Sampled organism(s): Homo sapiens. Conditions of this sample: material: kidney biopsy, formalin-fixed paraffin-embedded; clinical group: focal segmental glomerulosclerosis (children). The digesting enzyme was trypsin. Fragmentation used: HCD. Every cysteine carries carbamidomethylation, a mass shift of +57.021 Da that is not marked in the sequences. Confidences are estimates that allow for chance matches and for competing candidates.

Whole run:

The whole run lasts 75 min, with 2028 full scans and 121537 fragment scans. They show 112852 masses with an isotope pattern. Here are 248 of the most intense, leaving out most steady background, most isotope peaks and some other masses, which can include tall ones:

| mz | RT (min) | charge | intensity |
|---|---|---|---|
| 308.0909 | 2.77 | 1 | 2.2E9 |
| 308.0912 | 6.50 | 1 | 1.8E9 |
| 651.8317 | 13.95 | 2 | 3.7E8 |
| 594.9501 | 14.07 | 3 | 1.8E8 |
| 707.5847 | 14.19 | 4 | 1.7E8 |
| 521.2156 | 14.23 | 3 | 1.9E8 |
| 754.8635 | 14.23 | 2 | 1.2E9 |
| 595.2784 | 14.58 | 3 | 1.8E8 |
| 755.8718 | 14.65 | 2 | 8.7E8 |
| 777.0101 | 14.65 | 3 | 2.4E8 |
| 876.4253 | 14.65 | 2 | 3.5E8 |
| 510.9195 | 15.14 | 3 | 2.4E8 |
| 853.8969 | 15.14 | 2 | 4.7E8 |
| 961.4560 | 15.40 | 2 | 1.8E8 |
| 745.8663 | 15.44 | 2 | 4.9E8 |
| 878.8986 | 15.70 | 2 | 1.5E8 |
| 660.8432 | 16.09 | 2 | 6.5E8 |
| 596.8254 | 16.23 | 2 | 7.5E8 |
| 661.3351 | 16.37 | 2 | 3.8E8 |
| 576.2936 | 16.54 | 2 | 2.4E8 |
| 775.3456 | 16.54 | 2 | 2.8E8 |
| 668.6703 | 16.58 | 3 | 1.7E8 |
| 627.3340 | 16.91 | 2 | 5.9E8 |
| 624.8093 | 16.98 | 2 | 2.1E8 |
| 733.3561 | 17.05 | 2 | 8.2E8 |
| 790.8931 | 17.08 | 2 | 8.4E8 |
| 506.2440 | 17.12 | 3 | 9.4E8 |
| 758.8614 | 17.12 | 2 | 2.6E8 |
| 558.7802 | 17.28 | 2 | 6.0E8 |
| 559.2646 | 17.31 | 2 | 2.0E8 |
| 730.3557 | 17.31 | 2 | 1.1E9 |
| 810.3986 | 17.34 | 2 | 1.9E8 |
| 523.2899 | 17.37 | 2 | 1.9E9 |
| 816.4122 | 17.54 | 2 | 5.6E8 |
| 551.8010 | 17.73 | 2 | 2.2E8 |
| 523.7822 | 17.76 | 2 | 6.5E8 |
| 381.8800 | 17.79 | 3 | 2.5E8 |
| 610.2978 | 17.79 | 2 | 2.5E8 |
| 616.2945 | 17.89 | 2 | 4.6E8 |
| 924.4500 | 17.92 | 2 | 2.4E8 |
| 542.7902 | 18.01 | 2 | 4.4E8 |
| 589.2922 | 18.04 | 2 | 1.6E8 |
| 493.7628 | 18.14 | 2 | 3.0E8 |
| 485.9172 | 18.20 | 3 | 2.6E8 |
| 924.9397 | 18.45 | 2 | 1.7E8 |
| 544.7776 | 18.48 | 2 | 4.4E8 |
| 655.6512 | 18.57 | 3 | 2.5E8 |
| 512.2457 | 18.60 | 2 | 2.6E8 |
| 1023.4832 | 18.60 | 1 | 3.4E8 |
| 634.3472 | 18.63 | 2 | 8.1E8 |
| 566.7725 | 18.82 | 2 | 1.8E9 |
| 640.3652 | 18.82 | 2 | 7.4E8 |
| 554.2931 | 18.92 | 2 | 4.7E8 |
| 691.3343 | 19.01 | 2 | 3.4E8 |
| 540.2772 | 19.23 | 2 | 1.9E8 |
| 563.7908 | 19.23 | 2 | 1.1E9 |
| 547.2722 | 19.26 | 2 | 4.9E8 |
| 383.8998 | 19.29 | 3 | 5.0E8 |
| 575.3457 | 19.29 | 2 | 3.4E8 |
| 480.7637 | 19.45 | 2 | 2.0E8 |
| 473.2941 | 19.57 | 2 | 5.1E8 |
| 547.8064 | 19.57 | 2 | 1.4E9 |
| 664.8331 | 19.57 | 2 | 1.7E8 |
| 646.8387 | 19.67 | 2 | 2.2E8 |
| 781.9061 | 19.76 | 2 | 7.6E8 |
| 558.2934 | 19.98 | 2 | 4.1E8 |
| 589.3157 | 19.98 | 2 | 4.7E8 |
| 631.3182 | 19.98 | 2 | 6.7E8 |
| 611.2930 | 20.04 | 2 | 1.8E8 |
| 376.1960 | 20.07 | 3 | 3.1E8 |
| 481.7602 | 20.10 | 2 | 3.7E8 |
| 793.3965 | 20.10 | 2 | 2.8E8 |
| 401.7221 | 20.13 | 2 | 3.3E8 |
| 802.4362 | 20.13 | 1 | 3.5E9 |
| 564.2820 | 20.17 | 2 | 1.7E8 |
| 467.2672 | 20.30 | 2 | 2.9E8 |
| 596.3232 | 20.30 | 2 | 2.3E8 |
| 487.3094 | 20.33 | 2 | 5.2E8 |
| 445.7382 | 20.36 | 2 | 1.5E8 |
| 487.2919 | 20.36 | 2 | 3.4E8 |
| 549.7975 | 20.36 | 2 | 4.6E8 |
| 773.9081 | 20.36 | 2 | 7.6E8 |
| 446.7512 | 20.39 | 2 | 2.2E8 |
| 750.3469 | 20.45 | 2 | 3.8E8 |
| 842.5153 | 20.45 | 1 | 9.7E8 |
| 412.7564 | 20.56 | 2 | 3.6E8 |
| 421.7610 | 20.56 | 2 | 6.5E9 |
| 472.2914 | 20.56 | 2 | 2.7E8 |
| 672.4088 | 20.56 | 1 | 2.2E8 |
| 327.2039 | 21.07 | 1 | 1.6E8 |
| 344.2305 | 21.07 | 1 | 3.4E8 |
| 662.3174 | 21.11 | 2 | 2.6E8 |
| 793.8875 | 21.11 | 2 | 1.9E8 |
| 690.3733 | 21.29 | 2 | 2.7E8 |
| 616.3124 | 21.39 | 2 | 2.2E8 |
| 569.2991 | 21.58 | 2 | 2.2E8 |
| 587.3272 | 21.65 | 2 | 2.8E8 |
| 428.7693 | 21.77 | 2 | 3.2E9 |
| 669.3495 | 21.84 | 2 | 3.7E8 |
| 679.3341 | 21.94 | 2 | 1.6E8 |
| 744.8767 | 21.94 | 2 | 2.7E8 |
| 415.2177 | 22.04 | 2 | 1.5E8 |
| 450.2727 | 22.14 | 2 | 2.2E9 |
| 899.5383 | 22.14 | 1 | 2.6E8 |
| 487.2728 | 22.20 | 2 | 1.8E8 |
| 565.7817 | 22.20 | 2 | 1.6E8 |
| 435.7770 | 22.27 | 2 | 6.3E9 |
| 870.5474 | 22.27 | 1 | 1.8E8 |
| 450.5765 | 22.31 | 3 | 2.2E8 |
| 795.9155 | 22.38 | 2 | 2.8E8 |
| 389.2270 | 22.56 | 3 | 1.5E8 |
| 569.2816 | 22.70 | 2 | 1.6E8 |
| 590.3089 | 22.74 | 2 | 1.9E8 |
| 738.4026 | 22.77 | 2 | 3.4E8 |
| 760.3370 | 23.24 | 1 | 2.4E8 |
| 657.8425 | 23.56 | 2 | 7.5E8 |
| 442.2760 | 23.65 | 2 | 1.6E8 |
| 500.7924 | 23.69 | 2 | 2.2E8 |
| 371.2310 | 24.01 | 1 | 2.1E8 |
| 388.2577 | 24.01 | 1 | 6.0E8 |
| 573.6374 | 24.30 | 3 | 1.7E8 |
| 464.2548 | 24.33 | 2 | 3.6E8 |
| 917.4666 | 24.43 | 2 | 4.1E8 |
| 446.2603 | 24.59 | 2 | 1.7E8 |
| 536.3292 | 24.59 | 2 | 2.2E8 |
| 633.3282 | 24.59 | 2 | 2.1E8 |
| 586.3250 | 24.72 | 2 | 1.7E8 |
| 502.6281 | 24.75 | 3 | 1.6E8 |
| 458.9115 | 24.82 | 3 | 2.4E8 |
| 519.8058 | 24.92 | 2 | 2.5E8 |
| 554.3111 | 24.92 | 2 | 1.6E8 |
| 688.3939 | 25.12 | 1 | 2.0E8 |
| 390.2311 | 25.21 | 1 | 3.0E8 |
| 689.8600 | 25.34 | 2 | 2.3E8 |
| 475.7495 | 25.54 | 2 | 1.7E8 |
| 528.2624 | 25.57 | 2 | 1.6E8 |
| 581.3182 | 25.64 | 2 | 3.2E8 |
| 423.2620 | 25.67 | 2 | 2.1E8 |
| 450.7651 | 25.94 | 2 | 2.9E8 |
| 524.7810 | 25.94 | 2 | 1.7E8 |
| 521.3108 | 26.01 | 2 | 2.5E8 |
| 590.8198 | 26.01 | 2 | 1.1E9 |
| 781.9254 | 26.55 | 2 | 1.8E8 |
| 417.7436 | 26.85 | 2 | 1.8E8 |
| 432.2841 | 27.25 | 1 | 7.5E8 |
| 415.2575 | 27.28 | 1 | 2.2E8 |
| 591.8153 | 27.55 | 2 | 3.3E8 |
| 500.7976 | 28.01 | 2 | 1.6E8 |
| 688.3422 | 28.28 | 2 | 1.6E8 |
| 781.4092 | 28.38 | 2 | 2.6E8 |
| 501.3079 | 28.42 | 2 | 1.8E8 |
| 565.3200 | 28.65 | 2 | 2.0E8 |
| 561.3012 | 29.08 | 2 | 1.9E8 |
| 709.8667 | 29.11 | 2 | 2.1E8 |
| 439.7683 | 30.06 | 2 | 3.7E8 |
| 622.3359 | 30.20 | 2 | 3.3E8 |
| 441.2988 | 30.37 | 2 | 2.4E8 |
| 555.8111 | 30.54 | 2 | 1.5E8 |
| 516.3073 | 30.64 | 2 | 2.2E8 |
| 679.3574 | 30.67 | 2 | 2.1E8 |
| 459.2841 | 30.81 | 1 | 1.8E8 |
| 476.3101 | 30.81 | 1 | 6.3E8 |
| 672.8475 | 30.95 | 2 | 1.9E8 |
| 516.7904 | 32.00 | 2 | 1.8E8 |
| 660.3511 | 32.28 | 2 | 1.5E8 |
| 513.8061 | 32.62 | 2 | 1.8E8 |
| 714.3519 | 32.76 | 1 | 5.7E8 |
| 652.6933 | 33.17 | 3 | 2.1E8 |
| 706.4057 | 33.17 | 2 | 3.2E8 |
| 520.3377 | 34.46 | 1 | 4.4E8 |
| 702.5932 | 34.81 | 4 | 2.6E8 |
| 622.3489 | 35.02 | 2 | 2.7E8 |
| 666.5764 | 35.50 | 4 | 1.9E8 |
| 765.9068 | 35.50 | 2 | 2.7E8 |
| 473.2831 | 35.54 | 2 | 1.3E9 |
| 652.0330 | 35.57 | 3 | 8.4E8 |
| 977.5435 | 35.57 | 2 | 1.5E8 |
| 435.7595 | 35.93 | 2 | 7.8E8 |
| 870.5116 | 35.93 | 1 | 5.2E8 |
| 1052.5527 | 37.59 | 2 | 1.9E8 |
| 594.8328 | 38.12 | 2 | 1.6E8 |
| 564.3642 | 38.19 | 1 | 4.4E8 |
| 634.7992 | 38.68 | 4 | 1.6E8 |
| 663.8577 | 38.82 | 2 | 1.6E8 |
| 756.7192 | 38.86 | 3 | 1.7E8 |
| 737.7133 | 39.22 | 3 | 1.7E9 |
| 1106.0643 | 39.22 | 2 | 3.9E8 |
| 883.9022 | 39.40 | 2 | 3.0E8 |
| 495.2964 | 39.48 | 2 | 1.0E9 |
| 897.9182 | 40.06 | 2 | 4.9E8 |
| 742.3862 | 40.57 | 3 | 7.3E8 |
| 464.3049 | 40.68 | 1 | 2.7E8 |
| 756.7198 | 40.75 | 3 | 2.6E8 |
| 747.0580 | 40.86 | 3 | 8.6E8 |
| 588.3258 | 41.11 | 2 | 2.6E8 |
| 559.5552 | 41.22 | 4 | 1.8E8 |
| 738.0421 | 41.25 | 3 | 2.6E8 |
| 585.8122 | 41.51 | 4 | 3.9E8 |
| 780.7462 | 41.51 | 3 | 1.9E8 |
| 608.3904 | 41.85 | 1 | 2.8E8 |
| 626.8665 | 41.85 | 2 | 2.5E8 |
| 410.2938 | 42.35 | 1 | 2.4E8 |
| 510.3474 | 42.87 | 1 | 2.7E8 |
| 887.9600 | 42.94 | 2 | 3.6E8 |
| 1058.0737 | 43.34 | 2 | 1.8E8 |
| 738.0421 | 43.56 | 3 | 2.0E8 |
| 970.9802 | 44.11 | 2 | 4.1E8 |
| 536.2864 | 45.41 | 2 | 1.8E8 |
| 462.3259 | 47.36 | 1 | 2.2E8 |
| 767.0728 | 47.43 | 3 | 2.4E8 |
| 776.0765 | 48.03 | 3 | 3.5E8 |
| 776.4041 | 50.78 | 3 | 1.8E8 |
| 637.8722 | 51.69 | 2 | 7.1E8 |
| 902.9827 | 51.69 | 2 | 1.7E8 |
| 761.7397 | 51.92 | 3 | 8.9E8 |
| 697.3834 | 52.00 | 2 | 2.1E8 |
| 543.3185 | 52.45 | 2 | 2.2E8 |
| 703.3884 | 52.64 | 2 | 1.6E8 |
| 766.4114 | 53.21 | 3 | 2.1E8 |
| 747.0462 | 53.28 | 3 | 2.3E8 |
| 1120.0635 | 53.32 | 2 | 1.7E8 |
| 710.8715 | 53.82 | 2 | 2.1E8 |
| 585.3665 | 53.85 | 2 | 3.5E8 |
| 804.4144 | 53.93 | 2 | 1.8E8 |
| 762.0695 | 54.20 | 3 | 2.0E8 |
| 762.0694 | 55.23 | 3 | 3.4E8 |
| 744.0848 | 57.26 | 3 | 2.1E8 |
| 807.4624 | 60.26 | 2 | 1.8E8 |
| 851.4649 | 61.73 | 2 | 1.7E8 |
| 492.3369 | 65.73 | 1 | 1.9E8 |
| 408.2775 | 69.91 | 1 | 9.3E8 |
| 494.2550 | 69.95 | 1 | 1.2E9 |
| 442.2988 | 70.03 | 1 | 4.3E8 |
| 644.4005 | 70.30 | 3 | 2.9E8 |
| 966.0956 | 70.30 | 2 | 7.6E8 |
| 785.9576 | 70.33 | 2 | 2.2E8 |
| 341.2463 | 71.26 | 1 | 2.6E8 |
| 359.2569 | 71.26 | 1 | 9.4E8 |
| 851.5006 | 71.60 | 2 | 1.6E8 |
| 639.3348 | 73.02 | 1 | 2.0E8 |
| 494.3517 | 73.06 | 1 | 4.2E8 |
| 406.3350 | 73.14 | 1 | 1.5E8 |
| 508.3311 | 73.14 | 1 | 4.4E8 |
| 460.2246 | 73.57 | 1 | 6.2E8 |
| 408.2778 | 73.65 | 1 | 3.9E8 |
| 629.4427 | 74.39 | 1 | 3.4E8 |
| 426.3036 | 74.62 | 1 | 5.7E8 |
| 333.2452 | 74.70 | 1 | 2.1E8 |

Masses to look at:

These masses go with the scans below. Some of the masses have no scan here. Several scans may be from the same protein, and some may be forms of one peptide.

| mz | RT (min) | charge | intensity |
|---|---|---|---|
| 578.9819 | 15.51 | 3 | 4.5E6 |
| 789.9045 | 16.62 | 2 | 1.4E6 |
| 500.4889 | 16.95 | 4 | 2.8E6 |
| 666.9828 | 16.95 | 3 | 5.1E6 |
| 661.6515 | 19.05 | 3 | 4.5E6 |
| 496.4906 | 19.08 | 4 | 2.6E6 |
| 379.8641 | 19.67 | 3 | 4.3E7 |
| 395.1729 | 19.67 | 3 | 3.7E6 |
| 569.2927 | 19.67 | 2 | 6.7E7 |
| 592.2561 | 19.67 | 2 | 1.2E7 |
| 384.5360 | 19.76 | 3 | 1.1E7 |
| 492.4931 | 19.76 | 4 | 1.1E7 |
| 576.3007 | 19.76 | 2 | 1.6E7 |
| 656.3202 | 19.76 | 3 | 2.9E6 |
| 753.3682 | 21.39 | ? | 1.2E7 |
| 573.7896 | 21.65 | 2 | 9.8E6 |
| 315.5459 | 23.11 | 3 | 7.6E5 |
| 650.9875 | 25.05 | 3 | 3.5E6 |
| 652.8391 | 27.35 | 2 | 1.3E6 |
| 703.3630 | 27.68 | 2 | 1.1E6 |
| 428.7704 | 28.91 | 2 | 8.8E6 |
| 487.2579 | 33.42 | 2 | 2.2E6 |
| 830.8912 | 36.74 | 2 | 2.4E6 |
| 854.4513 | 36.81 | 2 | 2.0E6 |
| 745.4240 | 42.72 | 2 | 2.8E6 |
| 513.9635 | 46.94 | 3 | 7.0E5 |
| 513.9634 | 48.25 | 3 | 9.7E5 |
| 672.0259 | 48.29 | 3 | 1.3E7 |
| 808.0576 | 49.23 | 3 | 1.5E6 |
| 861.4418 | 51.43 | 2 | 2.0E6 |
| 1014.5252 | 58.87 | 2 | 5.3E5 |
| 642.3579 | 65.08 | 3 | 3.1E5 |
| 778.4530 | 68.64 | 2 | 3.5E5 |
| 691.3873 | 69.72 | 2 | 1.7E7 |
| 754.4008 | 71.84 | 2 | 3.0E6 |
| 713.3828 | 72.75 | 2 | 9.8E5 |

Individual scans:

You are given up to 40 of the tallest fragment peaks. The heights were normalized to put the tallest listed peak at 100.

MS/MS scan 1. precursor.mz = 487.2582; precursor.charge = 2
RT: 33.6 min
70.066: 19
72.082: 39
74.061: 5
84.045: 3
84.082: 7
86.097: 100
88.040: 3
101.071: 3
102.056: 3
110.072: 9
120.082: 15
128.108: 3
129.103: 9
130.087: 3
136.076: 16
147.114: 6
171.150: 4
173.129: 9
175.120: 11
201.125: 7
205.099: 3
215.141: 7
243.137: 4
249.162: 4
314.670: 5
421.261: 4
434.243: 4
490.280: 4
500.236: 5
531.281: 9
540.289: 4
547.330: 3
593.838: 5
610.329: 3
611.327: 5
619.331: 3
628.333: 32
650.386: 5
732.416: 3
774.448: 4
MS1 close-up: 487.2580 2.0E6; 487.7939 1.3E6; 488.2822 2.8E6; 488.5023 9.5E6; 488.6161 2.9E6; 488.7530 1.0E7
Sequences that fit:
- (fo)-GFLPPASEK - moderate, 65%
Ions assigned:
imm(P)	70.07
imm(E-H2O)	84.05
imm(K-NH3)	84.08
imm(L/I)	86.10
imm(E)	102.06
imm(F)	120.08
y1-H2O	129.10
y1-NH3	130.09
y1	147.11
a2	205.10
y6++	314.67
y5	531.28
b5	540.29
y6-H2O	610.33
b6	611.33
y6	628.33

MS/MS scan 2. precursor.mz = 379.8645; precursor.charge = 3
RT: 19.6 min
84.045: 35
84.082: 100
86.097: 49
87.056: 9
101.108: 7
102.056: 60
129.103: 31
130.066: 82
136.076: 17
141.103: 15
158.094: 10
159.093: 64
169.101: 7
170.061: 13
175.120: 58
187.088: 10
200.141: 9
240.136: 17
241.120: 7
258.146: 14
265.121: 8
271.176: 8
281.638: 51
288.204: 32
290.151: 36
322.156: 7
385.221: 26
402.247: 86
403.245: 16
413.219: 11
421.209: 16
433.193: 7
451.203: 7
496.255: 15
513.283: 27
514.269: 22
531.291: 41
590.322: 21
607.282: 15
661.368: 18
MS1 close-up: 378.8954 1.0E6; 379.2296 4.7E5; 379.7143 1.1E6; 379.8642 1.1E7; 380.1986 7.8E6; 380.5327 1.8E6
Sequences that fit:
- KEYWENLR - very strong, 99%
Ions assigned:
imm(E-H2O)	84.05
imm(K-NH3)	84.08
imm(L/I)	86.10
imm(N)	87.06
a1	101.11
imm(E)	102.06
imm(Y)	136.08
y1-NH3	158.09
imm(W)	159.09
y1	175.12
b2-H2O	240.14
b2-NH3	241.12
b2	258.15
y2-NH3	271.18
y2	288.20
y3-NH3	385.22
y3	402.25
b3	421.21
y4-H2O	513.28
y4-NH3	514.27
y4	531.29

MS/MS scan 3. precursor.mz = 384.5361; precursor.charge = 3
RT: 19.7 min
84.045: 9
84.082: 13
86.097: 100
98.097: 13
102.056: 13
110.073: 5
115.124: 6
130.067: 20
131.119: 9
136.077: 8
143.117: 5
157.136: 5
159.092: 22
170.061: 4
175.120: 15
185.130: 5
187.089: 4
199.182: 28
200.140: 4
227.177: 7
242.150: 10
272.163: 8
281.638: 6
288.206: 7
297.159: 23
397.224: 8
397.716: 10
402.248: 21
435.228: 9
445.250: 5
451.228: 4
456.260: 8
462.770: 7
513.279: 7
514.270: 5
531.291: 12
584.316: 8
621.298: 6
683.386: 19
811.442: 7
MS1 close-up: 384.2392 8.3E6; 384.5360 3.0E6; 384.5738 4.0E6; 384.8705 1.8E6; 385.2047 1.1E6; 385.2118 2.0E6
Relative to scan 2, the neutral mass is about 14.01 Da heavier. Recurring here: that scan's y1, y2, y3 and y4. Shifted by that mass: that scan's b2 to 272.16, b3 to 435.23.
Sequences that fit:
- K(me)EYWENLR - strong, 85%
Ions assigned:
imm(E-H2O)	84.05
imm(L/I)	86.10
imm(E)	102.06
a1	115.12
imm(Y)	136.08
imm(W)	159.09
y1	175.12
b2	272.16
y2	288.21
y3	402.25
b3	435.23
y4-H2O	513.28
y4-NH3	514.27
y4	531.29
b4	621.30

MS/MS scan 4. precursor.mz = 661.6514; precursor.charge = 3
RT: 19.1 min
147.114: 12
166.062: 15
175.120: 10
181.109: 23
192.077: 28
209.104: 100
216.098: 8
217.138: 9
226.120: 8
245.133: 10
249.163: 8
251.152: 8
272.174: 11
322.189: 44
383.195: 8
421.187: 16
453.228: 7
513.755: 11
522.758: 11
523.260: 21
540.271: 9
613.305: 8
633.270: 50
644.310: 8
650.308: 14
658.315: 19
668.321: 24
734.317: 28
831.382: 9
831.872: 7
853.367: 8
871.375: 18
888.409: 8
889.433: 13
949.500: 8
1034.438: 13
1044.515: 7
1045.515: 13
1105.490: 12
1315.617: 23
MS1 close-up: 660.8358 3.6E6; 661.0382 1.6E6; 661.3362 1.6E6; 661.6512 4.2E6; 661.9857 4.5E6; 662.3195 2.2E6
Sequences that fit:
- AHLMSQPLAYHTPDCNK - very strong, 99%
Ions assigned:
y1	147.11
a2	181.11
b2	209.10
internal-SQ	216.10
internal-LM-CO	217.14
internal-QP	226.12
internal-LM	245.13
internal-HL	251.15
b3	322.19
b7++	383.20
y3	421.19
b4	453.23
b5	540.27
y5	633.27
b6-H2O	650.31
y11++	658.32
b6	668.32
y6	734.32
y14++	831.38
y7-H2O	853.37
y7	871.38
b9	949.50
y8	1034.44
y9	1105.49
y11	1315.62

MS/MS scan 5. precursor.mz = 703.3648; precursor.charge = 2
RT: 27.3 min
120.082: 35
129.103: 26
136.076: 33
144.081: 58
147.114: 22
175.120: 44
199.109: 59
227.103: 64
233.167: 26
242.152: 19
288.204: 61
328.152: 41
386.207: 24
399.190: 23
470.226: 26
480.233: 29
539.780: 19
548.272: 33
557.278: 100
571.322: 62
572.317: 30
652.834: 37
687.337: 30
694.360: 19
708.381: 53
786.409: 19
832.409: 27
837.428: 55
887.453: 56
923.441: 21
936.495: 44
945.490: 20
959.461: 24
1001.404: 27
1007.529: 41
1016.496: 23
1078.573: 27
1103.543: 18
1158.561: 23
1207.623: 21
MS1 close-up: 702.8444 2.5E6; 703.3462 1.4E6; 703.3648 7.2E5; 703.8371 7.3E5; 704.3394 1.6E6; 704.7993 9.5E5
Sequences that fit:
- TPEAAVEHPEAVR - very strong, 99%
Ions assigned:
y1	175.12
b2	199.11
internal-PE	227.10
internal-AAV	242.15
b3	328.15
b4	399.19
b5	470.23
y5	571.32
y12++	652.83
p-H2O++	694.36
y6	708.38
y7	837.43
y8	936.50
y9	1007.53
y10	1078.57
y11	1207.62

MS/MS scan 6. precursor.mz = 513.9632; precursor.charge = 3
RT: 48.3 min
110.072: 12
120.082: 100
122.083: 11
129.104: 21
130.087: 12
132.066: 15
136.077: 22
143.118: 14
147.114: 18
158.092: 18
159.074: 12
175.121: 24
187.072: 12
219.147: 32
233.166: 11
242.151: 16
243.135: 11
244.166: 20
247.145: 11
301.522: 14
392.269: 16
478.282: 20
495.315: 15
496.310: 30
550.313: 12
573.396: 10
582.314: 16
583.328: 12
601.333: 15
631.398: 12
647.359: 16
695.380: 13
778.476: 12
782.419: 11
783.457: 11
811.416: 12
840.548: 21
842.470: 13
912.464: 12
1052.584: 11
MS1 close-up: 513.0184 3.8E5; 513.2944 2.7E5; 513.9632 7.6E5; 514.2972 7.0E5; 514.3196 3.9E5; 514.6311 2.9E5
Sequences that fit:
- VFLQQLEVFM(ox)K(me)K - weak, 40%
Ions assigned:
imm(F)	120.08
y1-H2O	129.10
y1-NH3	130.09
y1	147.11
a2	219.15
b2	247.15
y9-NH3++	582.31
y4	583.33
y10++	647.36
y8	1052.58

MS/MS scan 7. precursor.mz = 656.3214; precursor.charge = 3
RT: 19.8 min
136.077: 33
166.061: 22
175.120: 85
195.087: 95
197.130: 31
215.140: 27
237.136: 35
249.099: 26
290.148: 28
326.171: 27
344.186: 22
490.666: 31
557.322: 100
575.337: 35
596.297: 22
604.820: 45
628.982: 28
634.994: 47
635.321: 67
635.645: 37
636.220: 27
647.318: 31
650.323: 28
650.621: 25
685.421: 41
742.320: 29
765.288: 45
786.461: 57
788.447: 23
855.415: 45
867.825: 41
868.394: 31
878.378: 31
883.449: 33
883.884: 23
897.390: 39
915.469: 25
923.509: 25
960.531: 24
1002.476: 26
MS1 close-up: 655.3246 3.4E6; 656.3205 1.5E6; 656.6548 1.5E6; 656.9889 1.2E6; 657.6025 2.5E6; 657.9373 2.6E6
Sequences that fit:
- HGSWGSGLDM(ox)HTKPWVR - strong, 90%
Ions assigned:
y1	175.12
b2	195.09
y4	557.32
p-H2O+++	650.32
y5	685.42
y6	786.46
b9	897.39
y7	923.51

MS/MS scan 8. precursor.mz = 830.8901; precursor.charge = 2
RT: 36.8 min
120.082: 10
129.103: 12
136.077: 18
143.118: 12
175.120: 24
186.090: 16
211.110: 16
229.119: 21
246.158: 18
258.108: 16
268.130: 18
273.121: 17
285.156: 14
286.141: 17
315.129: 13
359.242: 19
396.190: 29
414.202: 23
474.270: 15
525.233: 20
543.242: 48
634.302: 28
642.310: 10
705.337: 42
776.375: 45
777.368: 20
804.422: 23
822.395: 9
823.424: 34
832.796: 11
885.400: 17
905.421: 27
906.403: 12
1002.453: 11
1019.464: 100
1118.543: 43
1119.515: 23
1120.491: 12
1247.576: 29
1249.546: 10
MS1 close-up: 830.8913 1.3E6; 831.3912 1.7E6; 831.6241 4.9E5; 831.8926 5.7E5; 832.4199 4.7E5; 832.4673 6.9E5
Sequences that fit:
- (fo)-ISGQEVNEAACDIAR - strong, 85%
Ions assigned:
y1	175.12
internal-GQ	186.09
b2-H2O	211.11
b2	229.12
y2	246.16
internal-QE	258.11
b3-H2O	268.13
internal-SGQ	273.12
b3	286.14
internal-GQE	315.13
y3	359.24
b4-H2O	396.19
b4	414.20
y4	474.27
b5-H2O	525.23
b5	543.24
y5	634.30
b6	642.31
y6	705.34
y7	776.38
b8	885.40
y8	905.42
y9	1019.46
y10	1118.54
y11	1247.58

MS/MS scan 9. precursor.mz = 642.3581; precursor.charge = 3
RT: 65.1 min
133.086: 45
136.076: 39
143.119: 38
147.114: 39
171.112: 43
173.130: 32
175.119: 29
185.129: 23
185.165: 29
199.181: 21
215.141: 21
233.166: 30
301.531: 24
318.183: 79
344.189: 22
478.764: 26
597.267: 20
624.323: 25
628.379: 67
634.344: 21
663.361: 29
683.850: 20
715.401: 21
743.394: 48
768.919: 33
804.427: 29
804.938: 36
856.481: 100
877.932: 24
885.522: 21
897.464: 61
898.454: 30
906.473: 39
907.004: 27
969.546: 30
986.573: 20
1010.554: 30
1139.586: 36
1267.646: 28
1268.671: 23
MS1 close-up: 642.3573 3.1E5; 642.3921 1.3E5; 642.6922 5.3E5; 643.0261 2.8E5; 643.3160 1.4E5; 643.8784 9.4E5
Sequences that fit:
- LGFAGLVQEISFGTTK(me)DK - moderate, 65%
- LGFAGLVQEISFGTTKD(me)K - very weak, 15%
- LGFAGLVQEISFGTTKDK(me) - very weak, 5%
Ions assigned for the first candidate:
a2	143.12
y1	147.11
b2	171.11
b3	318.18
y6	663.36
y14++	768.92
y15++	804.43
y8	897.46
b9-NH3	898.45
y17++	906.47
y9	1010.55
y10	1139.59
y11	1267.65

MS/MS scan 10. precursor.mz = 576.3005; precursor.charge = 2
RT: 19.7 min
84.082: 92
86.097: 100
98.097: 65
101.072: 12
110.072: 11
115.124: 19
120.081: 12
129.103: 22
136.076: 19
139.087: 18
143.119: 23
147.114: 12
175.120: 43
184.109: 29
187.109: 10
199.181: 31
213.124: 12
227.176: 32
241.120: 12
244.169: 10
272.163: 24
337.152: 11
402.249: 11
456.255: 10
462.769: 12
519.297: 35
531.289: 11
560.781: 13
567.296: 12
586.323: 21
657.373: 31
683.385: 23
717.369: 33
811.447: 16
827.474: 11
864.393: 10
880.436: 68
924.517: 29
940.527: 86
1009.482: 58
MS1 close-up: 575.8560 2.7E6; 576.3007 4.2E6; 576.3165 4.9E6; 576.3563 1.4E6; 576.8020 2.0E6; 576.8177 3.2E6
The same neutral mass as scan 3, at another charge and at about the same time. Recurring here: scan 3's b2, y1, y3 and y4.
Sequences that fit:
- K(me)EYWENLR - strong, 90%
Ions assigned:
imm(L/I)	86.10
a1	115.12
imm(Y)	136.08
y1	175.12
a2	244.17
b2	272.16
y3	402.25
y4	531.29
p-H2O++	567.30
y5	717.37
b6	864.39
y6	880.44
y7	1009.48

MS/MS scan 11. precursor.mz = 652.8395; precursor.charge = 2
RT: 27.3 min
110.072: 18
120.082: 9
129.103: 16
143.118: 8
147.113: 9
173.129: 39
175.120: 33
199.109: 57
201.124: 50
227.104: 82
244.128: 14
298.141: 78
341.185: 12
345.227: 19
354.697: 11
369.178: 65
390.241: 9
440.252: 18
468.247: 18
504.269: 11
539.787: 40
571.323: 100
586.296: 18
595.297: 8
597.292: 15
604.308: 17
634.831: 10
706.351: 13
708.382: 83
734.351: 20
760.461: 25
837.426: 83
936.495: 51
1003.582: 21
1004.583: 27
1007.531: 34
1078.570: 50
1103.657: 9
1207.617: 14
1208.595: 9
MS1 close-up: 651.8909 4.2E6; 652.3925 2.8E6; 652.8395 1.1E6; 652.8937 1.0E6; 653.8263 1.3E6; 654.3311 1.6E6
Relative to scan 5, the neutral mass is about 101.05 Da lighter. The peaks in common include that scan's y1, y5, y6, y7, y8, y9, y10 and y11. Shifted by that mass: that scan's b3 to 227.10 (b2 here), b4 to 298.14 (b3 here), b5 to 369.18 (b4 here).
Sequences that fit:
- PEAAVEHPEAVR - very strong, 99%
Ions assigned:
imm(H)	110.07
y1	175.12
a2	199.11
b2	227.10
b3	298.14
a4	341.19
y3	345.23
y6++	354.70
b4	369.18
a5	440.25
b5	468.25
y9++	504.27
y10++	539.79
y5	571.32
b6	597.29
y11++	604.31
a7	706.35
y6	708.38
b7	734.35
y7	837.43
y8	936.50
y9	1007.53
y10	1078.57
y11	1207.62

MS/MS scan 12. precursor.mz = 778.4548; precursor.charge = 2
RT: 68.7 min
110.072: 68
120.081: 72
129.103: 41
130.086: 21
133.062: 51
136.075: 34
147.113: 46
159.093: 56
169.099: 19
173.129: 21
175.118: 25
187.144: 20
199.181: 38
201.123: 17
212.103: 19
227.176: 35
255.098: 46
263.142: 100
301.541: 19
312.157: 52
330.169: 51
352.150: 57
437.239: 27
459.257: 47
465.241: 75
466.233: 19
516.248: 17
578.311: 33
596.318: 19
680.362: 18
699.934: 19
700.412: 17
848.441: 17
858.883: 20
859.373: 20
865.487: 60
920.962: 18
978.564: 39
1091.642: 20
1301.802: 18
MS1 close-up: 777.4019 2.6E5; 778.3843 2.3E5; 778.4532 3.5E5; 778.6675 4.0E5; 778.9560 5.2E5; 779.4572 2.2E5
Sequences that fit:
- (fo)-EPPLLLGVLHPNTK - strong, 90%
Ions assigned:
imm(H)	110.07
y1-H2O	129.10
y1-NH3	130.09
y1	147.11
internal-LL-CO	199.18
internal-PN	212.10
internal-LL	227.18
b2	255.10
b3	352.15
a4	437.24
y4	459.26
b4	465.24
b5	578.31
y5	596.32
y13++	699.93
y8	865.49
y9	978.56
y10	1091.64
y12	1301.80

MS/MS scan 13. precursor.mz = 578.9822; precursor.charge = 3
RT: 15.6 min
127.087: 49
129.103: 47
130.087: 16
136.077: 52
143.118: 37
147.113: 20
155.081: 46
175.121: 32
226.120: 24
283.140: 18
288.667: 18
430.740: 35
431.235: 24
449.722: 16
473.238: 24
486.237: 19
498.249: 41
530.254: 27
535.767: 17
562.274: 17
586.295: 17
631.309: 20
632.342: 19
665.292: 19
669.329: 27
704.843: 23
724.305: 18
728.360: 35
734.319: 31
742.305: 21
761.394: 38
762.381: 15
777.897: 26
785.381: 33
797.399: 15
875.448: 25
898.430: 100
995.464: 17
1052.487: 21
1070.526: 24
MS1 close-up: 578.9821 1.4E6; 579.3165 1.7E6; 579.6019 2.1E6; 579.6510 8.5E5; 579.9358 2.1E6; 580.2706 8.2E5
Sequences that fit:
- K(me)ALAAAGYDVEK(me)NNSR - very weak, 35%
Ions assigned:
imm(Y)	136.08
y1	175.12
y7++	430.74
y5	632.34
y12++	669.33
y13++	704.84
y6	761.39
b9	875.45

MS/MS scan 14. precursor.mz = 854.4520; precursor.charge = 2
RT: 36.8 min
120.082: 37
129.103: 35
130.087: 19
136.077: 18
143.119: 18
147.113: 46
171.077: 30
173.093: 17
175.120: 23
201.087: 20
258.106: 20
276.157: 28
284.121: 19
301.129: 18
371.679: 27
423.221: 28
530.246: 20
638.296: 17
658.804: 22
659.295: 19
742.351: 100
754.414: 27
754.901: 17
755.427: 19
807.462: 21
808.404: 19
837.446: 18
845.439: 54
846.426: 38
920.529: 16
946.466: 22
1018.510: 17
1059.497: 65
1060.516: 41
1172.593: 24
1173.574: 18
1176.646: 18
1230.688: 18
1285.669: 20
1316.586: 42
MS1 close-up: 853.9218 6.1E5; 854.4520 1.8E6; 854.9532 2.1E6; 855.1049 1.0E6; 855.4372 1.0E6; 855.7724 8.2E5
Sequences that fit:
- EATTEQQLK(me)ELFEK - moderate, 70%
- EATTEQQLKE(me)LFEK - very weak, 20%
Ions assigned for the first candidate:
imm(F)	120.08
y1-H2O	129.10
y1-NH3	130.09
y1	147.11
a2	173.09
b2	201.09
y2	276.16
b3-H2O	284.12
y3	423.22
y12++	754.41
y6	807.46
p-H2O++	845.44
y7	920.53
b10	1172.59
y9	1176.65
b11	1285.67

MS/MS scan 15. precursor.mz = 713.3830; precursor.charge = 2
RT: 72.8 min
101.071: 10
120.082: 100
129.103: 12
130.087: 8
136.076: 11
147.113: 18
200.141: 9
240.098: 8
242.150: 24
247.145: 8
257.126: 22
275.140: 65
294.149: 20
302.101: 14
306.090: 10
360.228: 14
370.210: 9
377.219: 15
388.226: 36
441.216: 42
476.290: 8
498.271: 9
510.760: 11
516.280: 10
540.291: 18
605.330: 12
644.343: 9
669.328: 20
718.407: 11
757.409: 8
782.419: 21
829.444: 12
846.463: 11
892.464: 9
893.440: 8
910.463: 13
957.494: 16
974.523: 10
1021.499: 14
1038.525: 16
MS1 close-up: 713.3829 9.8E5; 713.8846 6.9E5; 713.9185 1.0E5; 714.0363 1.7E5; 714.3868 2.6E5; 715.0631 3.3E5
Sequences that fit:
- (fo)-VFLQQLEVFM(ox)K - strong, 90%
Ions assigned:
imm(Q)	101.07
imm(F)	120.08
y1-H2O	129.10
y1-NH3	130.09
y1	147.11
internal-LQ	242.15
a2	247.15
b2-H2O	257.13
b2	275.14
y2	294.15
a3	360.23
b3-H2O	370.21
y3-CH4SO	377.22
b3	388.23
y3	441.22
y4-CH4SO	476.29
b4-H2O	498.27
y8-H2O++	510.76
b4	516.28
y4	540.29
y5-CH4SO	605.33
b5	644.34
y5	669.33
b6	757.41
y6	782.42
y7-H2O	892.46
y7-NH3	893.44
y7	910.46
y8-NH3	1021.50
y8	1038.53

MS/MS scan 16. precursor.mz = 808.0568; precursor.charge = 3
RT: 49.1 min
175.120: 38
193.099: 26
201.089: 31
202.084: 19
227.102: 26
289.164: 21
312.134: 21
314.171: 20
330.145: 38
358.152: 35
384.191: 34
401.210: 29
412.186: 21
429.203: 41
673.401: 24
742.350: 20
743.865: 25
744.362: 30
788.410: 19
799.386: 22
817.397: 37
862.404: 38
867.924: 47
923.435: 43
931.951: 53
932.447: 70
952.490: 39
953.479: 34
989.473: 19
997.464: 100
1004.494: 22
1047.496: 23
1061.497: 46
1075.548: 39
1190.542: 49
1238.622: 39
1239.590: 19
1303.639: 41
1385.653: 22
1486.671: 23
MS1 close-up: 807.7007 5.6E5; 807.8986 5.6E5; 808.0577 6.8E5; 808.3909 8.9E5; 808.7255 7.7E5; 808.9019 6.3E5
Sequences that fit:
- AGSNVMQTFTFYASEDK(me)LENR - moderate, 65%
- AGSNVMQTFTFYASEDKLE(me)NR - very weak, 20%
Ions assigned for the first candidate:
y1	175.12
y3-NH3++	201.09
internal-SN	202.08
y2	289.16
b4-H2O	312.13
b4	330.15
b5-NH3	412.19
b5	429.20
y5	673.40
y12++	743.87
y12++ isotope	744.36
y13++	817.40
y14++	867.92
y15-NH3++	923.44
y15++	931.95
y15++ isotope	932.45
y16++	997.46
y8	1004.49
y9	1075.55
y10	1238.62
y11	1385.65

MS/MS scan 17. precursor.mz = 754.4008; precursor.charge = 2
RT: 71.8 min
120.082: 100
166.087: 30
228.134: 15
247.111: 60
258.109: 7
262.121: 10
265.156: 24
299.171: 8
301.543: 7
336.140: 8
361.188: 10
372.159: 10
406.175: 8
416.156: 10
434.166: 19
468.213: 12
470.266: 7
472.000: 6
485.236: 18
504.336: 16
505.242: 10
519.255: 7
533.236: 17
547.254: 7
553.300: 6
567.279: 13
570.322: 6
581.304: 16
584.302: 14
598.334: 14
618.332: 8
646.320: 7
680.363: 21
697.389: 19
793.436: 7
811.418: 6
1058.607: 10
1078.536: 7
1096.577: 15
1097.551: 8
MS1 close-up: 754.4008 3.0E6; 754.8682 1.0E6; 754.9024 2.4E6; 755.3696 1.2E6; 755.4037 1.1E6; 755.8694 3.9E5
Sequences that fit:
- LNAGEIVIGDGGFVF - very strong, 98%
Ions assigned:
imm(F)	120.08
y1	166.09
b2	228.13
internal-AGE	258.11
internal-GGF	262.12
y2	265.16
b3	299.17
internal-GGFV	361.19
b5-NH3	468.21
b5	485.24
b6-NH3	581.30
b7-NH3	680.36
b7	697.39
b8-NH3	793.44
b12-H2O	1078.54
b12	1096.58

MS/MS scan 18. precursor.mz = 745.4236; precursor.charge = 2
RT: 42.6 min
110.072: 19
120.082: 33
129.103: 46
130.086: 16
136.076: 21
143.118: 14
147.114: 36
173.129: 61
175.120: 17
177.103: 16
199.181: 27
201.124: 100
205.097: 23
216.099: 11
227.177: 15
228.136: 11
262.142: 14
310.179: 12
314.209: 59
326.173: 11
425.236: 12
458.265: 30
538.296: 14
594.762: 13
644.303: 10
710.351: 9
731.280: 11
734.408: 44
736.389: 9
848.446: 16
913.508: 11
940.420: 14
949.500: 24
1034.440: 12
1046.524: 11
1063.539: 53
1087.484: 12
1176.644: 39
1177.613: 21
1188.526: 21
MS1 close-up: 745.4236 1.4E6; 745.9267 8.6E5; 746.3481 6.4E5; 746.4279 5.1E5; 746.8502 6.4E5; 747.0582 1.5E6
Sequences that fit:
- SLIINTNPVEVYK - very strong, 99%
Ions assigned:
y1-H2O	129.10
y1-NH3	130.09
imm(Y)	136.08
y1	147.11
a2	173.13
internal-LI-CO	199.18
b2	201.12
internal-NT	216.10
internal-LI	227.18
internal-IN	228.14
y2	310.18
b3	314.21
internal-PVE	326.17
y4	538.30
y6	734.41
y7	848.45
y8	949.50
y9-NH3	1046.52
y9	1063.54
y10	1176.64

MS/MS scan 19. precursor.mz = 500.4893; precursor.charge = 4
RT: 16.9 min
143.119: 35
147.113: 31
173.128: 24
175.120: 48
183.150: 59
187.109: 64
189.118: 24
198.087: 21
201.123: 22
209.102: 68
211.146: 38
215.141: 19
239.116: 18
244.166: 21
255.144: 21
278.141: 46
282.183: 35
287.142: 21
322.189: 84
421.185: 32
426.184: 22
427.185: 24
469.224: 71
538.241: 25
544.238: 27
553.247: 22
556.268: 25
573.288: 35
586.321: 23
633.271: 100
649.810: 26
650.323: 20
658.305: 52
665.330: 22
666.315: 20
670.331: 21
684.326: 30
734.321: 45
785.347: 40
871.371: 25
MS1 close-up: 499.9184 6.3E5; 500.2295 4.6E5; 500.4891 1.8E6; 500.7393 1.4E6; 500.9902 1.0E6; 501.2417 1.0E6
Relative to scan 4, this peptide measures about 16.00 Da heavier. Shared peaks include that scan's b2, b3, y1, y3, y5, y6, y7 and y11++. Shifted by that mass: scan 4's b4 to 469.22, b6 to 684.33.
Sequences that fit:
- AHLM(ox)SQPLAYHTPDCNK - very strong, 99%
Ions assigned:
y1	147.11
internal-PL-CO	183.15
b2	209.10
internal-PL	211.15
internal-HT	239.12
internal-PLA	282.18
b3	322.19
y3	421.19
y7-H2O++	427.19
b4	469.22
b5-H2O	538.24
y9-H2O++	544.24
y9++	553.25
b10-NH3++	556.27
y5	633.27
y11++	658.31
b6-H2O	666.32
b6	684.33
y6	734.32
y7	871.37

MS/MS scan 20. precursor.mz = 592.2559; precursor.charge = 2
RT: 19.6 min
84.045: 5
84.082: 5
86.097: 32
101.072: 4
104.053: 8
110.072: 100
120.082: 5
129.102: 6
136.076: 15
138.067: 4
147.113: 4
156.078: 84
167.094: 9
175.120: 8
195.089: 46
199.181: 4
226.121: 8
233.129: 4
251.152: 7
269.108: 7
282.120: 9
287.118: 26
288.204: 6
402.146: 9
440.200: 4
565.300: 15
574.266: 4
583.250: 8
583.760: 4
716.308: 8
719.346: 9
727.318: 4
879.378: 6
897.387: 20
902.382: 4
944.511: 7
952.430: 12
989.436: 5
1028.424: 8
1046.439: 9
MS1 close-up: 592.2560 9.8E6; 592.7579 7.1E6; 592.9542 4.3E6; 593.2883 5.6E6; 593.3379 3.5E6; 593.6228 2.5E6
Sequences that fit:
- HGSWGSGLDMH - very strong, 99%
Ions assigned:
imm(L/I)	86.10
imm(M)	104.05
imm(H)	110.07
y1-H2O	138.07
y1	156.08
a2	167.09
b2	195.09
y2-H2O	269.11
b3	282.12
y2	287.12
y3	402.15
p-H2O++	583.25
y7	716.31
b9-H2O	879.38
b9	897.39
y8	902.38
b10	1028.42
y10	1046.44

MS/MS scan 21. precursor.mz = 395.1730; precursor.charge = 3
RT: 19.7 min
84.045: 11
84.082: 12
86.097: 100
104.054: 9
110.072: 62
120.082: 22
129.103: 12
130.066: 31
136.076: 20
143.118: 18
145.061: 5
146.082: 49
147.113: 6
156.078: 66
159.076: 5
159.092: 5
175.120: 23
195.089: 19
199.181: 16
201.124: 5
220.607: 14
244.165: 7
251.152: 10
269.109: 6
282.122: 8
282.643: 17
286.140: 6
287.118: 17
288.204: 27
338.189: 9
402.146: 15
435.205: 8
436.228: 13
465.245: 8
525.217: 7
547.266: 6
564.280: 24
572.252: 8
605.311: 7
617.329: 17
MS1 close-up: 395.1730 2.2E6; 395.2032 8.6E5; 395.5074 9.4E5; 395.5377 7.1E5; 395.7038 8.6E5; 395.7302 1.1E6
Same neutral mass as scan 20, in a different charge state and at about the same time. The peaks in common include that scan's b2, b3, y1, y2 and y3.
Sequences that fit:
- HGSWGSGLDMH - very strong, 99%
Ions assigned:
imm(L/I)	86.10
imm(M)	104.05
imm(H)	110.07
internal-GS	145.06
y1	156.08
imm(W)	159.09
b2	195.09
y2-H2O	269.11
b3	282.12
internal-GLD	286.14
y2	287.12
y3	402.15
y5	572.25

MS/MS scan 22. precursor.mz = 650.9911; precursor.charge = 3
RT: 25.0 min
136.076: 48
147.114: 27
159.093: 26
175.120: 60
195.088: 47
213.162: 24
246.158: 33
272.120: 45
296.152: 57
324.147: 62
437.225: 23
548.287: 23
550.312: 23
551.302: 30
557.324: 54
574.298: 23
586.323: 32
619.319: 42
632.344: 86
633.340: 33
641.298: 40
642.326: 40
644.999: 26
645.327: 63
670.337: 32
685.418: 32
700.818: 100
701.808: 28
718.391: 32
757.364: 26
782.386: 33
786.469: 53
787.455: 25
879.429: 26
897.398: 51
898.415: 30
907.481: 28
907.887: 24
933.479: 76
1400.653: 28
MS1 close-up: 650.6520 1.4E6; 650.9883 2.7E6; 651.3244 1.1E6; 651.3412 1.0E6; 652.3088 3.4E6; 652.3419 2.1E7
Compared with scan 7, the neutral mass is about 15.99 Da lighter. Shared peaks include that scan's b2, b9, y1, y4, y5 and y6.
Sequences that fit:
- HGSWGSGLDMHTKPWVR - strong, 90%
Ions assigned:
imm(W)	159.09
y1	175.12
b2	195.09
y4	557.32
y10-NH3++	633.34
y5	685.42
y6	786.47
b9	897.40

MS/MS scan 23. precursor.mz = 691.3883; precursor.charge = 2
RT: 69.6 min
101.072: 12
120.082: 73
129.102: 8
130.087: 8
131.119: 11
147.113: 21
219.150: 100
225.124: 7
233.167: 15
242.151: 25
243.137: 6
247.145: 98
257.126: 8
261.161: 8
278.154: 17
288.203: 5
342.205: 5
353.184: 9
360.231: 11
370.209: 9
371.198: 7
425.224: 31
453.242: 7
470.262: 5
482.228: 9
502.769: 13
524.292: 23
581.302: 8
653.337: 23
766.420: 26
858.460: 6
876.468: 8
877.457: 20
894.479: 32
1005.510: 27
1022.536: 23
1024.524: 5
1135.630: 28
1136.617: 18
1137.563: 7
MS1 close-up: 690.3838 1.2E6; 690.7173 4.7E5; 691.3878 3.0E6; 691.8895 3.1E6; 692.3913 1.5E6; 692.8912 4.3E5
Sequences that fit:
- VFLQQLEVFMK - very strong, 99%
Ions assigned:
imm(Q)	101.07
imm(F)	120.08
y1-H2O	129.10
y1-NH3	130.09
y1	147.11
a2	219.15
internal-LE-H2O	225.12
internal-FL-CO	233.17
internal-LQ	242.15
internal-LE	243.14
b2	247.15
internal-QQ	257.13
internal-FL	261.16
y2	278.15
internal-LEV	342.21
b3	360.23
internal-LQQ	370.21
y3	425.22
internal-QLEV	470.26
y8-H2O++	502.77
y4	524.29
y5	653.34
y6	766.42
y7-H2O	876.47
y7-NH3	877.46
y7	894.48
y8-NH3	1005.51
y8	1022.54
y9	1135.63

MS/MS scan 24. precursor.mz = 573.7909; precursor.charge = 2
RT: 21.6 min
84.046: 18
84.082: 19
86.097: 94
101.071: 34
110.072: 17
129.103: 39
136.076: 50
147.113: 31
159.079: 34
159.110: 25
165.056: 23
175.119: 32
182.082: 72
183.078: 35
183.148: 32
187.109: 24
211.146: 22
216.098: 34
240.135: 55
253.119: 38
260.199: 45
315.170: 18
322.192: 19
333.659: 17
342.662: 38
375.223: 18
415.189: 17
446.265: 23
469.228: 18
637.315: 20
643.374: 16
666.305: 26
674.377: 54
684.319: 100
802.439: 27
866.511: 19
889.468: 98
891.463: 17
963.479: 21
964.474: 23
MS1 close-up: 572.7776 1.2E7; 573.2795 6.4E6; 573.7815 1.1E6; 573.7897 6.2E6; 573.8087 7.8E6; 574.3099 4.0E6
Against scan 19, the neutral mass is about 852.36 Da lighter. The peaks in common include that scan's b3, b4 and b6.
Sequences that fit:
- AHLM(ox)SQPLAY - very strong, 99%
Ions assigned:
imm(Q-NH3)	84.05
imm(L/I)	86.10
imm(Q)	101.07
imm(H)	110.07
imm(Y)	136.08
y1	182.08
y2	253.12
b3	322.19
b6-H2O++	333.66
b6++	342.66
b4	469.23
b6-H2O	666.31
b6	684.32

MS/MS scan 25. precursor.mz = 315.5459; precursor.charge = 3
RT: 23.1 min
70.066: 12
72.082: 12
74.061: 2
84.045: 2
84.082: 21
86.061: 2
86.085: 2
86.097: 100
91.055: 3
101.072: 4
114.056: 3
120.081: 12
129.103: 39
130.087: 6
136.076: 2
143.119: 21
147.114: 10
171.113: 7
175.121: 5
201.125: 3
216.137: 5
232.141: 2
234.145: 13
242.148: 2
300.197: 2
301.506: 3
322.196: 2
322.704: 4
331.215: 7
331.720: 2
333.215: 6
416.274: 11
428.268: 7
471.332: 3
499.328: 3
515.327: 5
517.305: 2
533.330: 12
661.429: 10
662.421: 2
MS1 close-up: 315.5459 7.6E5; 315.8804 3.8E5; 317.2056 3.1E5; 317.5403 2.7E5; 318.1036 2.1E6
Sequences that fit:
- LGLKSLVSK - moderate, 65%
- LGIKSLVSK - very weak, 35%
Ions assigned for the first candidate:
imm(V)	72.08
y1++	74.06
imm(K-NH3)	84.08
imm(L/I)	86.10
y1-H2O	129.10
y1-NH3	130.09
a2	143.12
y1	147.11
b2	171.11
internal-SL	201.13
y2-H2O	216.14
y2	234.15
y6-NH3++	322.70
y6++	331.22
y3	333.22
y8++	416.27
a5	471.33
b5	499.33
y5-H2O	515.33
y5	533.33
y6	661.43

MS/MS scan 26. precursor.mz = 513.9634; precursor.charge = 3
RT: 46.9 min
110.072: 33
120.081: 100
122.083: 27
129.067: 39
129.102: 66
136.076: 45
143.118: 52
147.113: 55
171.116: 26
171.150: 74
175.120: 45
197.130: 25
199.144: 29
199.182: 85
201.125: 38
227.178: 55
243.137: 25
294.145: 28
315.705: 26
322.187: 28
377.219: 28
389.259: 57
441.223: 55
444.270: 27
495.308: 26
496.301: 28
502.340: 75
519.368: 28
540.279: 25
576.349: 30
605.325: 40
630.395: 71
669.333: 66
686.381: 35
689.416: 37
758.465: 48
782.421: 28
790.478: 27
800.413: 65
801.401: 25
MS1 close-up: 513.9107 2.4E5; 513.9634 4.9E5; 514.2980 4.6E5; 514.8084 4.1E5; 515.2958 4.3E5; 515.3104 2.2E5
Against scan 15, the neutral mass is about 114.12 Da heavier. Recurring here: scan 15's y1, y2, y3, y4, y5 and y6. Shifted by that mass: that scan's b2 to 389.26 (b3 here), b3 to 502.34 (b4 here), b4 to 630.40 (b5 here), b5 to 758.47 (b6 here).
Sequences that fit:
- K(me)VFLQQLEVFM(ox)K - strong, 90%
Ions assigned:
imm(F)	120.08
y1-H2O	129.10
y1	147.11
y2	294.15
b5++	315.71
y3-CH4SO	377.22
b3	389.26
y3	441.22
b4	502.34
y4	540.28
b5	630.40
y5	669.33
b6	758.47
y6	782.42

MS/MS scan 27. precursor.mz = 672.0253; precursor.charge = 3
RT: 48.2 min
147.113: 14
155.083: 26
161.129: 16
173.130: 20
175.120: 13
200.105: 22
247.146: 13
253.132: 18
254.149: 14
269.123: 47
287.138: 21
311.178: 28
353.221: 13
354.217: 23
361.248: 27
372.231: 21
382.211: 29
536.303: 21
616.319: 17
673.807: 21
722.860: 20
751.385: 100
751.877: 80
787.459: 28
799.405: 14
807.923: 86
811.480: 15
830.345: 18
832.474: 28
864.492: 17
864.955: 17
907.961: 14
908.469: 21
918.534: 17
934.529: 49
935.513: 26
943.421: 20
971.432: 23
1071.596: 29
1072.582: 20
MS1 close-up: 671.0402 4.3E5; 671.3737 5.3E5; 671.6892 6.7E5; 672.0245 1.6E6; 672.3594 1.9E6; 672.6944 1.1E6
Sequences that fit: no peptide assigned

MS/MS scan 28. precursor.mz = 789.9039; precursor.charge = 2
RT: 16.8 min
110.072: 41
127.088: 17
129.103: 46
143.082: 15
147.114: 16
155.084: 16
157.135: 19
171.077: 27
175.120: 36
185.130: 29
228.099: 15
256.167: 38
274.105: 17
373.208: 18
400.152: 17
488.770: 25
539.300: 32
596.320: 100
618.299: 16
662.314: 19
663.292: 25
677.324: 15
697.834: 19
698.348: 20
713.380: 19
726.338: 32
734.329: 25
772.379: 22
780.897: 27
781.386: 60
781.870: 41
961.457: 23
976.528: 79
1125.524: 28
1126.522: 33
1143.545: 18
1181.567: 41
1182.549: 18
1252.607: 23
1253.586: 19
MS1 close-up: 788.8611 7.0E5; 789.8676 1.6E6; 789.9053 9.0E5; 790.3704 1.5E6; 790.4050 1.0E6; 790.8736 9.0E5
Sequences that fit:
- ALAAAGYDVEKNNSR - strong, 90%
Ions assigned:
a2	157.14
y1	175.12
b2	185.13
b3	256.17
y11-NH3++	618.30
y12++	662.31
y13++	697.83
p-H2O++	780.90
p-NH3++	781.39
b10	961.46
y10	1181.57
y11	1252.61

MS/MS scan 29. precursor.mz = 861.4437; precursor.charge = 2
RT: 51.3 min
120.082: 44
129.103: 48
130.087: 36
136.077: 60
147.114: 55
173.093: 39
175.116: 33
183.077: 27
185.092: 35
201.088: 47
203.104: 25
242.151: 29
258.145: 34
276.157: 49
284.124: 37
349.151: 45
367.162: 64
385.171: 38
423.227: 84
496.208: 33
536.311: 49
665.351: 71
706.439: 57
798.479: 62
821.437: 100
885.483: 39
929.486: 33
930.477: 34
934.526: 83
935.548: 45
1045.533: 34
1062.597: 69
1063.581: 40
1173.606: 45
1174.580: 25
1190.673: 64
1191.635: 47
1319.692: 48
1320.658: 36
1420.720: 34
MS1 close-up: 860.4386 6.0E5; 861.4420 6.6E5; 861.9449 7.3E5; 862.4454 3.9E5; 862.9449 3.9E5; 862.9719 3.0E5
Sequences that fit:
- EATTEQQLK(fo)ELFEK - strong, 90%
Ions assigned:
imm(F)	120.08
y1-H2O	129.10
y1-NH3	130.09
y1	147.11
a2	173.09
b2-H2O	183.08
internal-TT-H2O	185.09
b2	201.09
internal-TT	203.10
internal-QL	242.15
y2-H2O	258.15
y2	276.16
b3-H2O	284.12
b4-H2O	385.17
y3	423.23
y4	536.31
y5	665.35
y6	821.44
y7	934.53
y8	1062.60
y10	1319.69

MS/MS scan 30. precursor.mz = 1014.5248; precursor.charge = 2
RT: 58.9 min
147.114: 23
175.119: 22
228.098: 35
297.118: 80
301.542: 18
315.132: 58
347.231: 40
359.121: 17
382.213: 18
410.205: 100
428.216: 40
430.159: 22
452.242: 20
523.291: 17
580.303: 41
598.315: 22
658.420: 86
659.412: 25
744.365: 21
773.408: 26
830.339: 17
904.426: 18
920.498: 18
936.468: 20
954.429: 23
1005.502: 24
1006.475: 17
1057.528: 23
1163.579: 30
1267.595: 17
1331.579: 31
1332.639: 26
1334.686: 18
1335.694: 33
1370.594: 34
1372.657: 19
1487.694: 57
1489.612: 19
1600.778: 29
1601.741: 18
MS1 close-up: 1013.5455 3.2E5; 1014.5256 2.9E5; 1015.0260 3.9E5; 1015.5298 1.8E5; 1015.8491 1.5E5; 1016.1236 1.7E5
Sequences that fit:
- (fo)-AGASIIGVNCHFDPTISLK - strong, 85%
Ions assigned:
y1	147.11
b3	228.10
b4-H2O	297.12
b4	315.13
y3	347.23
b5-H2O	410.21
b5	428.22
b6-H2O	523.29
b7-H2O	580.30
b7	598.32
y6	658.42
y13++	744.37
y8	920.50
b10-NH3	954.43
p-H2O++	1005.50
b13	1370.59

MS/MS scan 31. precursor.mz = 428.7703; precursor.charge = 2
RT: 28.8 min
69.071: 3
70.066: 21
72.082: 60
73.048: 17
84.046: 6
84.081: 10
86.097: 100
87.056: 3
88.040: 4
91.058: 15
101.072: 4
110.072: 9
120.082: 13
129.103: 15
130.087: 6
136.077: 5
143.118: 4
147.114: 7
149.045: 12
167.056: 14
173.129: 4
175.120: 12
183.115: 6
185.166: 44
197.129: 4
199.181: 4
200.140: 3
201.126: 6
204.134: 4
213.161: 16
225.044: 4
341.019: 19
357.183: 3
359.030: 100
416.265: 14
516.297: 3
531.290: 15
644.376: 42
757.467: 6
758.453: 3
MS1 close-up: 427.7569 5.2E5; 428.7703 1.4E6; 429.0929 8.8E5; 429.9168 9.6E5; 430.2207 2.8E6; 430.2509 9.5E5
Sequences that fit:
- VLLDQLR - moderate, 75%
- LVLDQLR - very weak, 5%
Ions assigned for the first candidate:
imm(V)	72.08
imm(Q-NH3)	84.05
imm(L/I)	86.10
imm(D)	88.04
imm(Q)	101.07
y1	175.12
a2	185.17
b2	213.16
y3	416.27
y4	531.29
y5	644.38
y6	757.47

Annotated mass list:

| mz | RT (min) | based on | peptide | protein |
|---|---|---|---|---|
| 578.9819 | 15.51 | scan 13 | K(me)ALAAAGYDVEK(me)NNSR (only a guess) | H1-4 (or a close relative), if the peptide is right |
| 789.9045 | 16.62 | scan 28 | ALAAAGYDVEKNNSR | H1-4 (or a close relative) |
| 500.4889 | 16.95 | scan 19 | AHLM(ox)SQPLAYHTPDCNK | BHMT |
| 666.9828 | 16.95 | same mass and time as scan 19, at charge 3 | AHLM(ox)SQPLAYHTPDCNK | BHMT |
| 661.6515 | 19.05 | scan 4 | AHLMSQPLAYHTPDCNK | BHMT |
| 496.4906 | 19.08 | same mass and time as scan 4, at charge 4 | AHLMSQPLAYHTPDCNK | BHMT |
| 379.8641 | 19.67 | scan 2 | KEYWENLR | BHMT |
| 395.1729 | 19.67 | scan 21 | HGSWGSGLDMH | BHMT (or a close relative) |
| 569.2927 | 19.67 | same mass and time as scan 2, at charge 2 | KEYWENLR | BHMT |
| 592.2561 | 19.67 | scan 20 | HGSWGSGLDMH | BHMT (or a close relative) |
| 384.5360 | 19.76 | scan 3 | K(me)EYWENLR | BHMT |
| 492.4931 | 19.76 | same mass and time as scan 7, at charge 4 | HGSWGSGLDM(ox)HTKPWVR | BHMT |
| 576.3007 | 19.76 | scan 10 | K(me)EYWENLR | BHMT |
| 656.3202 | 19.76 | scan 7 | HGSWGSGLDM(ox)HTKPWVR | BHMT |
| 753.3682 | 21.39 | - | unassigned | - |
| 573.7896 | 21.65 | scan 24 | AHLM(ox)SQPLAY | BHMT |
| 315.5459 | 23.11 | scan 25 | LGLKSLVSK (I or L uncertain) | H1-4 (or a close relative) |
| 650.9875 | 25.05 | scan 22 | HGSWGSGLDMHTKPWVR | BHMT |
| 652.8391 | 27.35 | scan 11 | PEAAVEHPEAVR | BHMT |
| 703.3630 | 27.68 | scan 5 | TPEAAVEHPEAVR | BHMT |
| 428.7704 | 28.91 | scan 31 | VLLDQLR (uncertain) | APMAP, if the peptide is right |
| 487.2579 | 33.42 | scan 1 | (fo)-GFLPPASEK (uncertain) | BHMT (or a close relative), if the peptide is right |
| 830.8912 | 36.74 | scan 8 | (fo)-ISGQEVNEAACDIAR | BHMT |
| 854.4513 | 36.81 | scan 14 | EATTEQQLK(me)ELFEK (site uncertain) | BHMT |
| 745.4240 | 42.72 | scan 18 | SLIINTNPVEVYK | IQGAP2 |
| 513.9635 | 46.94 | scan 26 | K(me)VFLQQLEVFM(ox)K | BHMT |
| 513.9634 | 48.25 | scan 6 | VFLQQLEVFM(ox)K(me)K (only a guess) | BHMT, if the peptide is right |
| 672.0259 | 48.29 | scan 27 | unassigned | - |
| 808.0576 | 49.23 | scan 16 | AGSNVMQTFTFYASEDK(me)LENR (site uncertain) | BHMT |
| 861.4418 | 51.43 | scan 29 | EATTEQQLK(fo)ELFEK | BHMT |
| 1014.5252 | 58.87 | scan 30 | (fo)-AGASIIGVNCHFDPTISLK | BHMT |
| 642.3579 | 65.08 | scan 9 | LGFAGLVQEISFGTTK(me)DK (site uncertain) | CCT5 |
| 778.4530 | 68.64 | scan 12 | (fo)-EPPLLLGVLHPNTK | APMAP |
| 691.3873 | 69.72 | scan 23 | VFLQQLEVFMK | BHMT |
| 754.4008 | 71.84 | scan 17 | LNAGEIVIGDGGFVF | BHMT |
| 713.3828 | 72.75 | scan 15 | (fo)-VFLQQLEVFM(ox)K | BHMT |

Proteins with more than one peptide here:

- Scans 2, 3, 4, 5, 7, 8, 10, 11, 14, 15, 16, 17, 19, 20, 21, 22, 23, 24, 26, 29 and 30: 14 peptides of Betaine--homocysteine S-methyltransferase 1 (BHMT, Q93088). These scans cover residues 17-31, 45-57, 66-86, 94-108, 139-150, 208-226, 242-258, 328-344, 349-356 and 387-400 of its 406 residues. 1 of the peptides could also come from a close relative. Scans 1 and 6 may belong here too.
- Scans 25 and 28: 2 peptides of Histone H1.4 (H1-4, P10412). These scans cover residues 65-79 and 82-90 of its 219 residues. Each could also come from a close relative. Scan 13 may belong here too.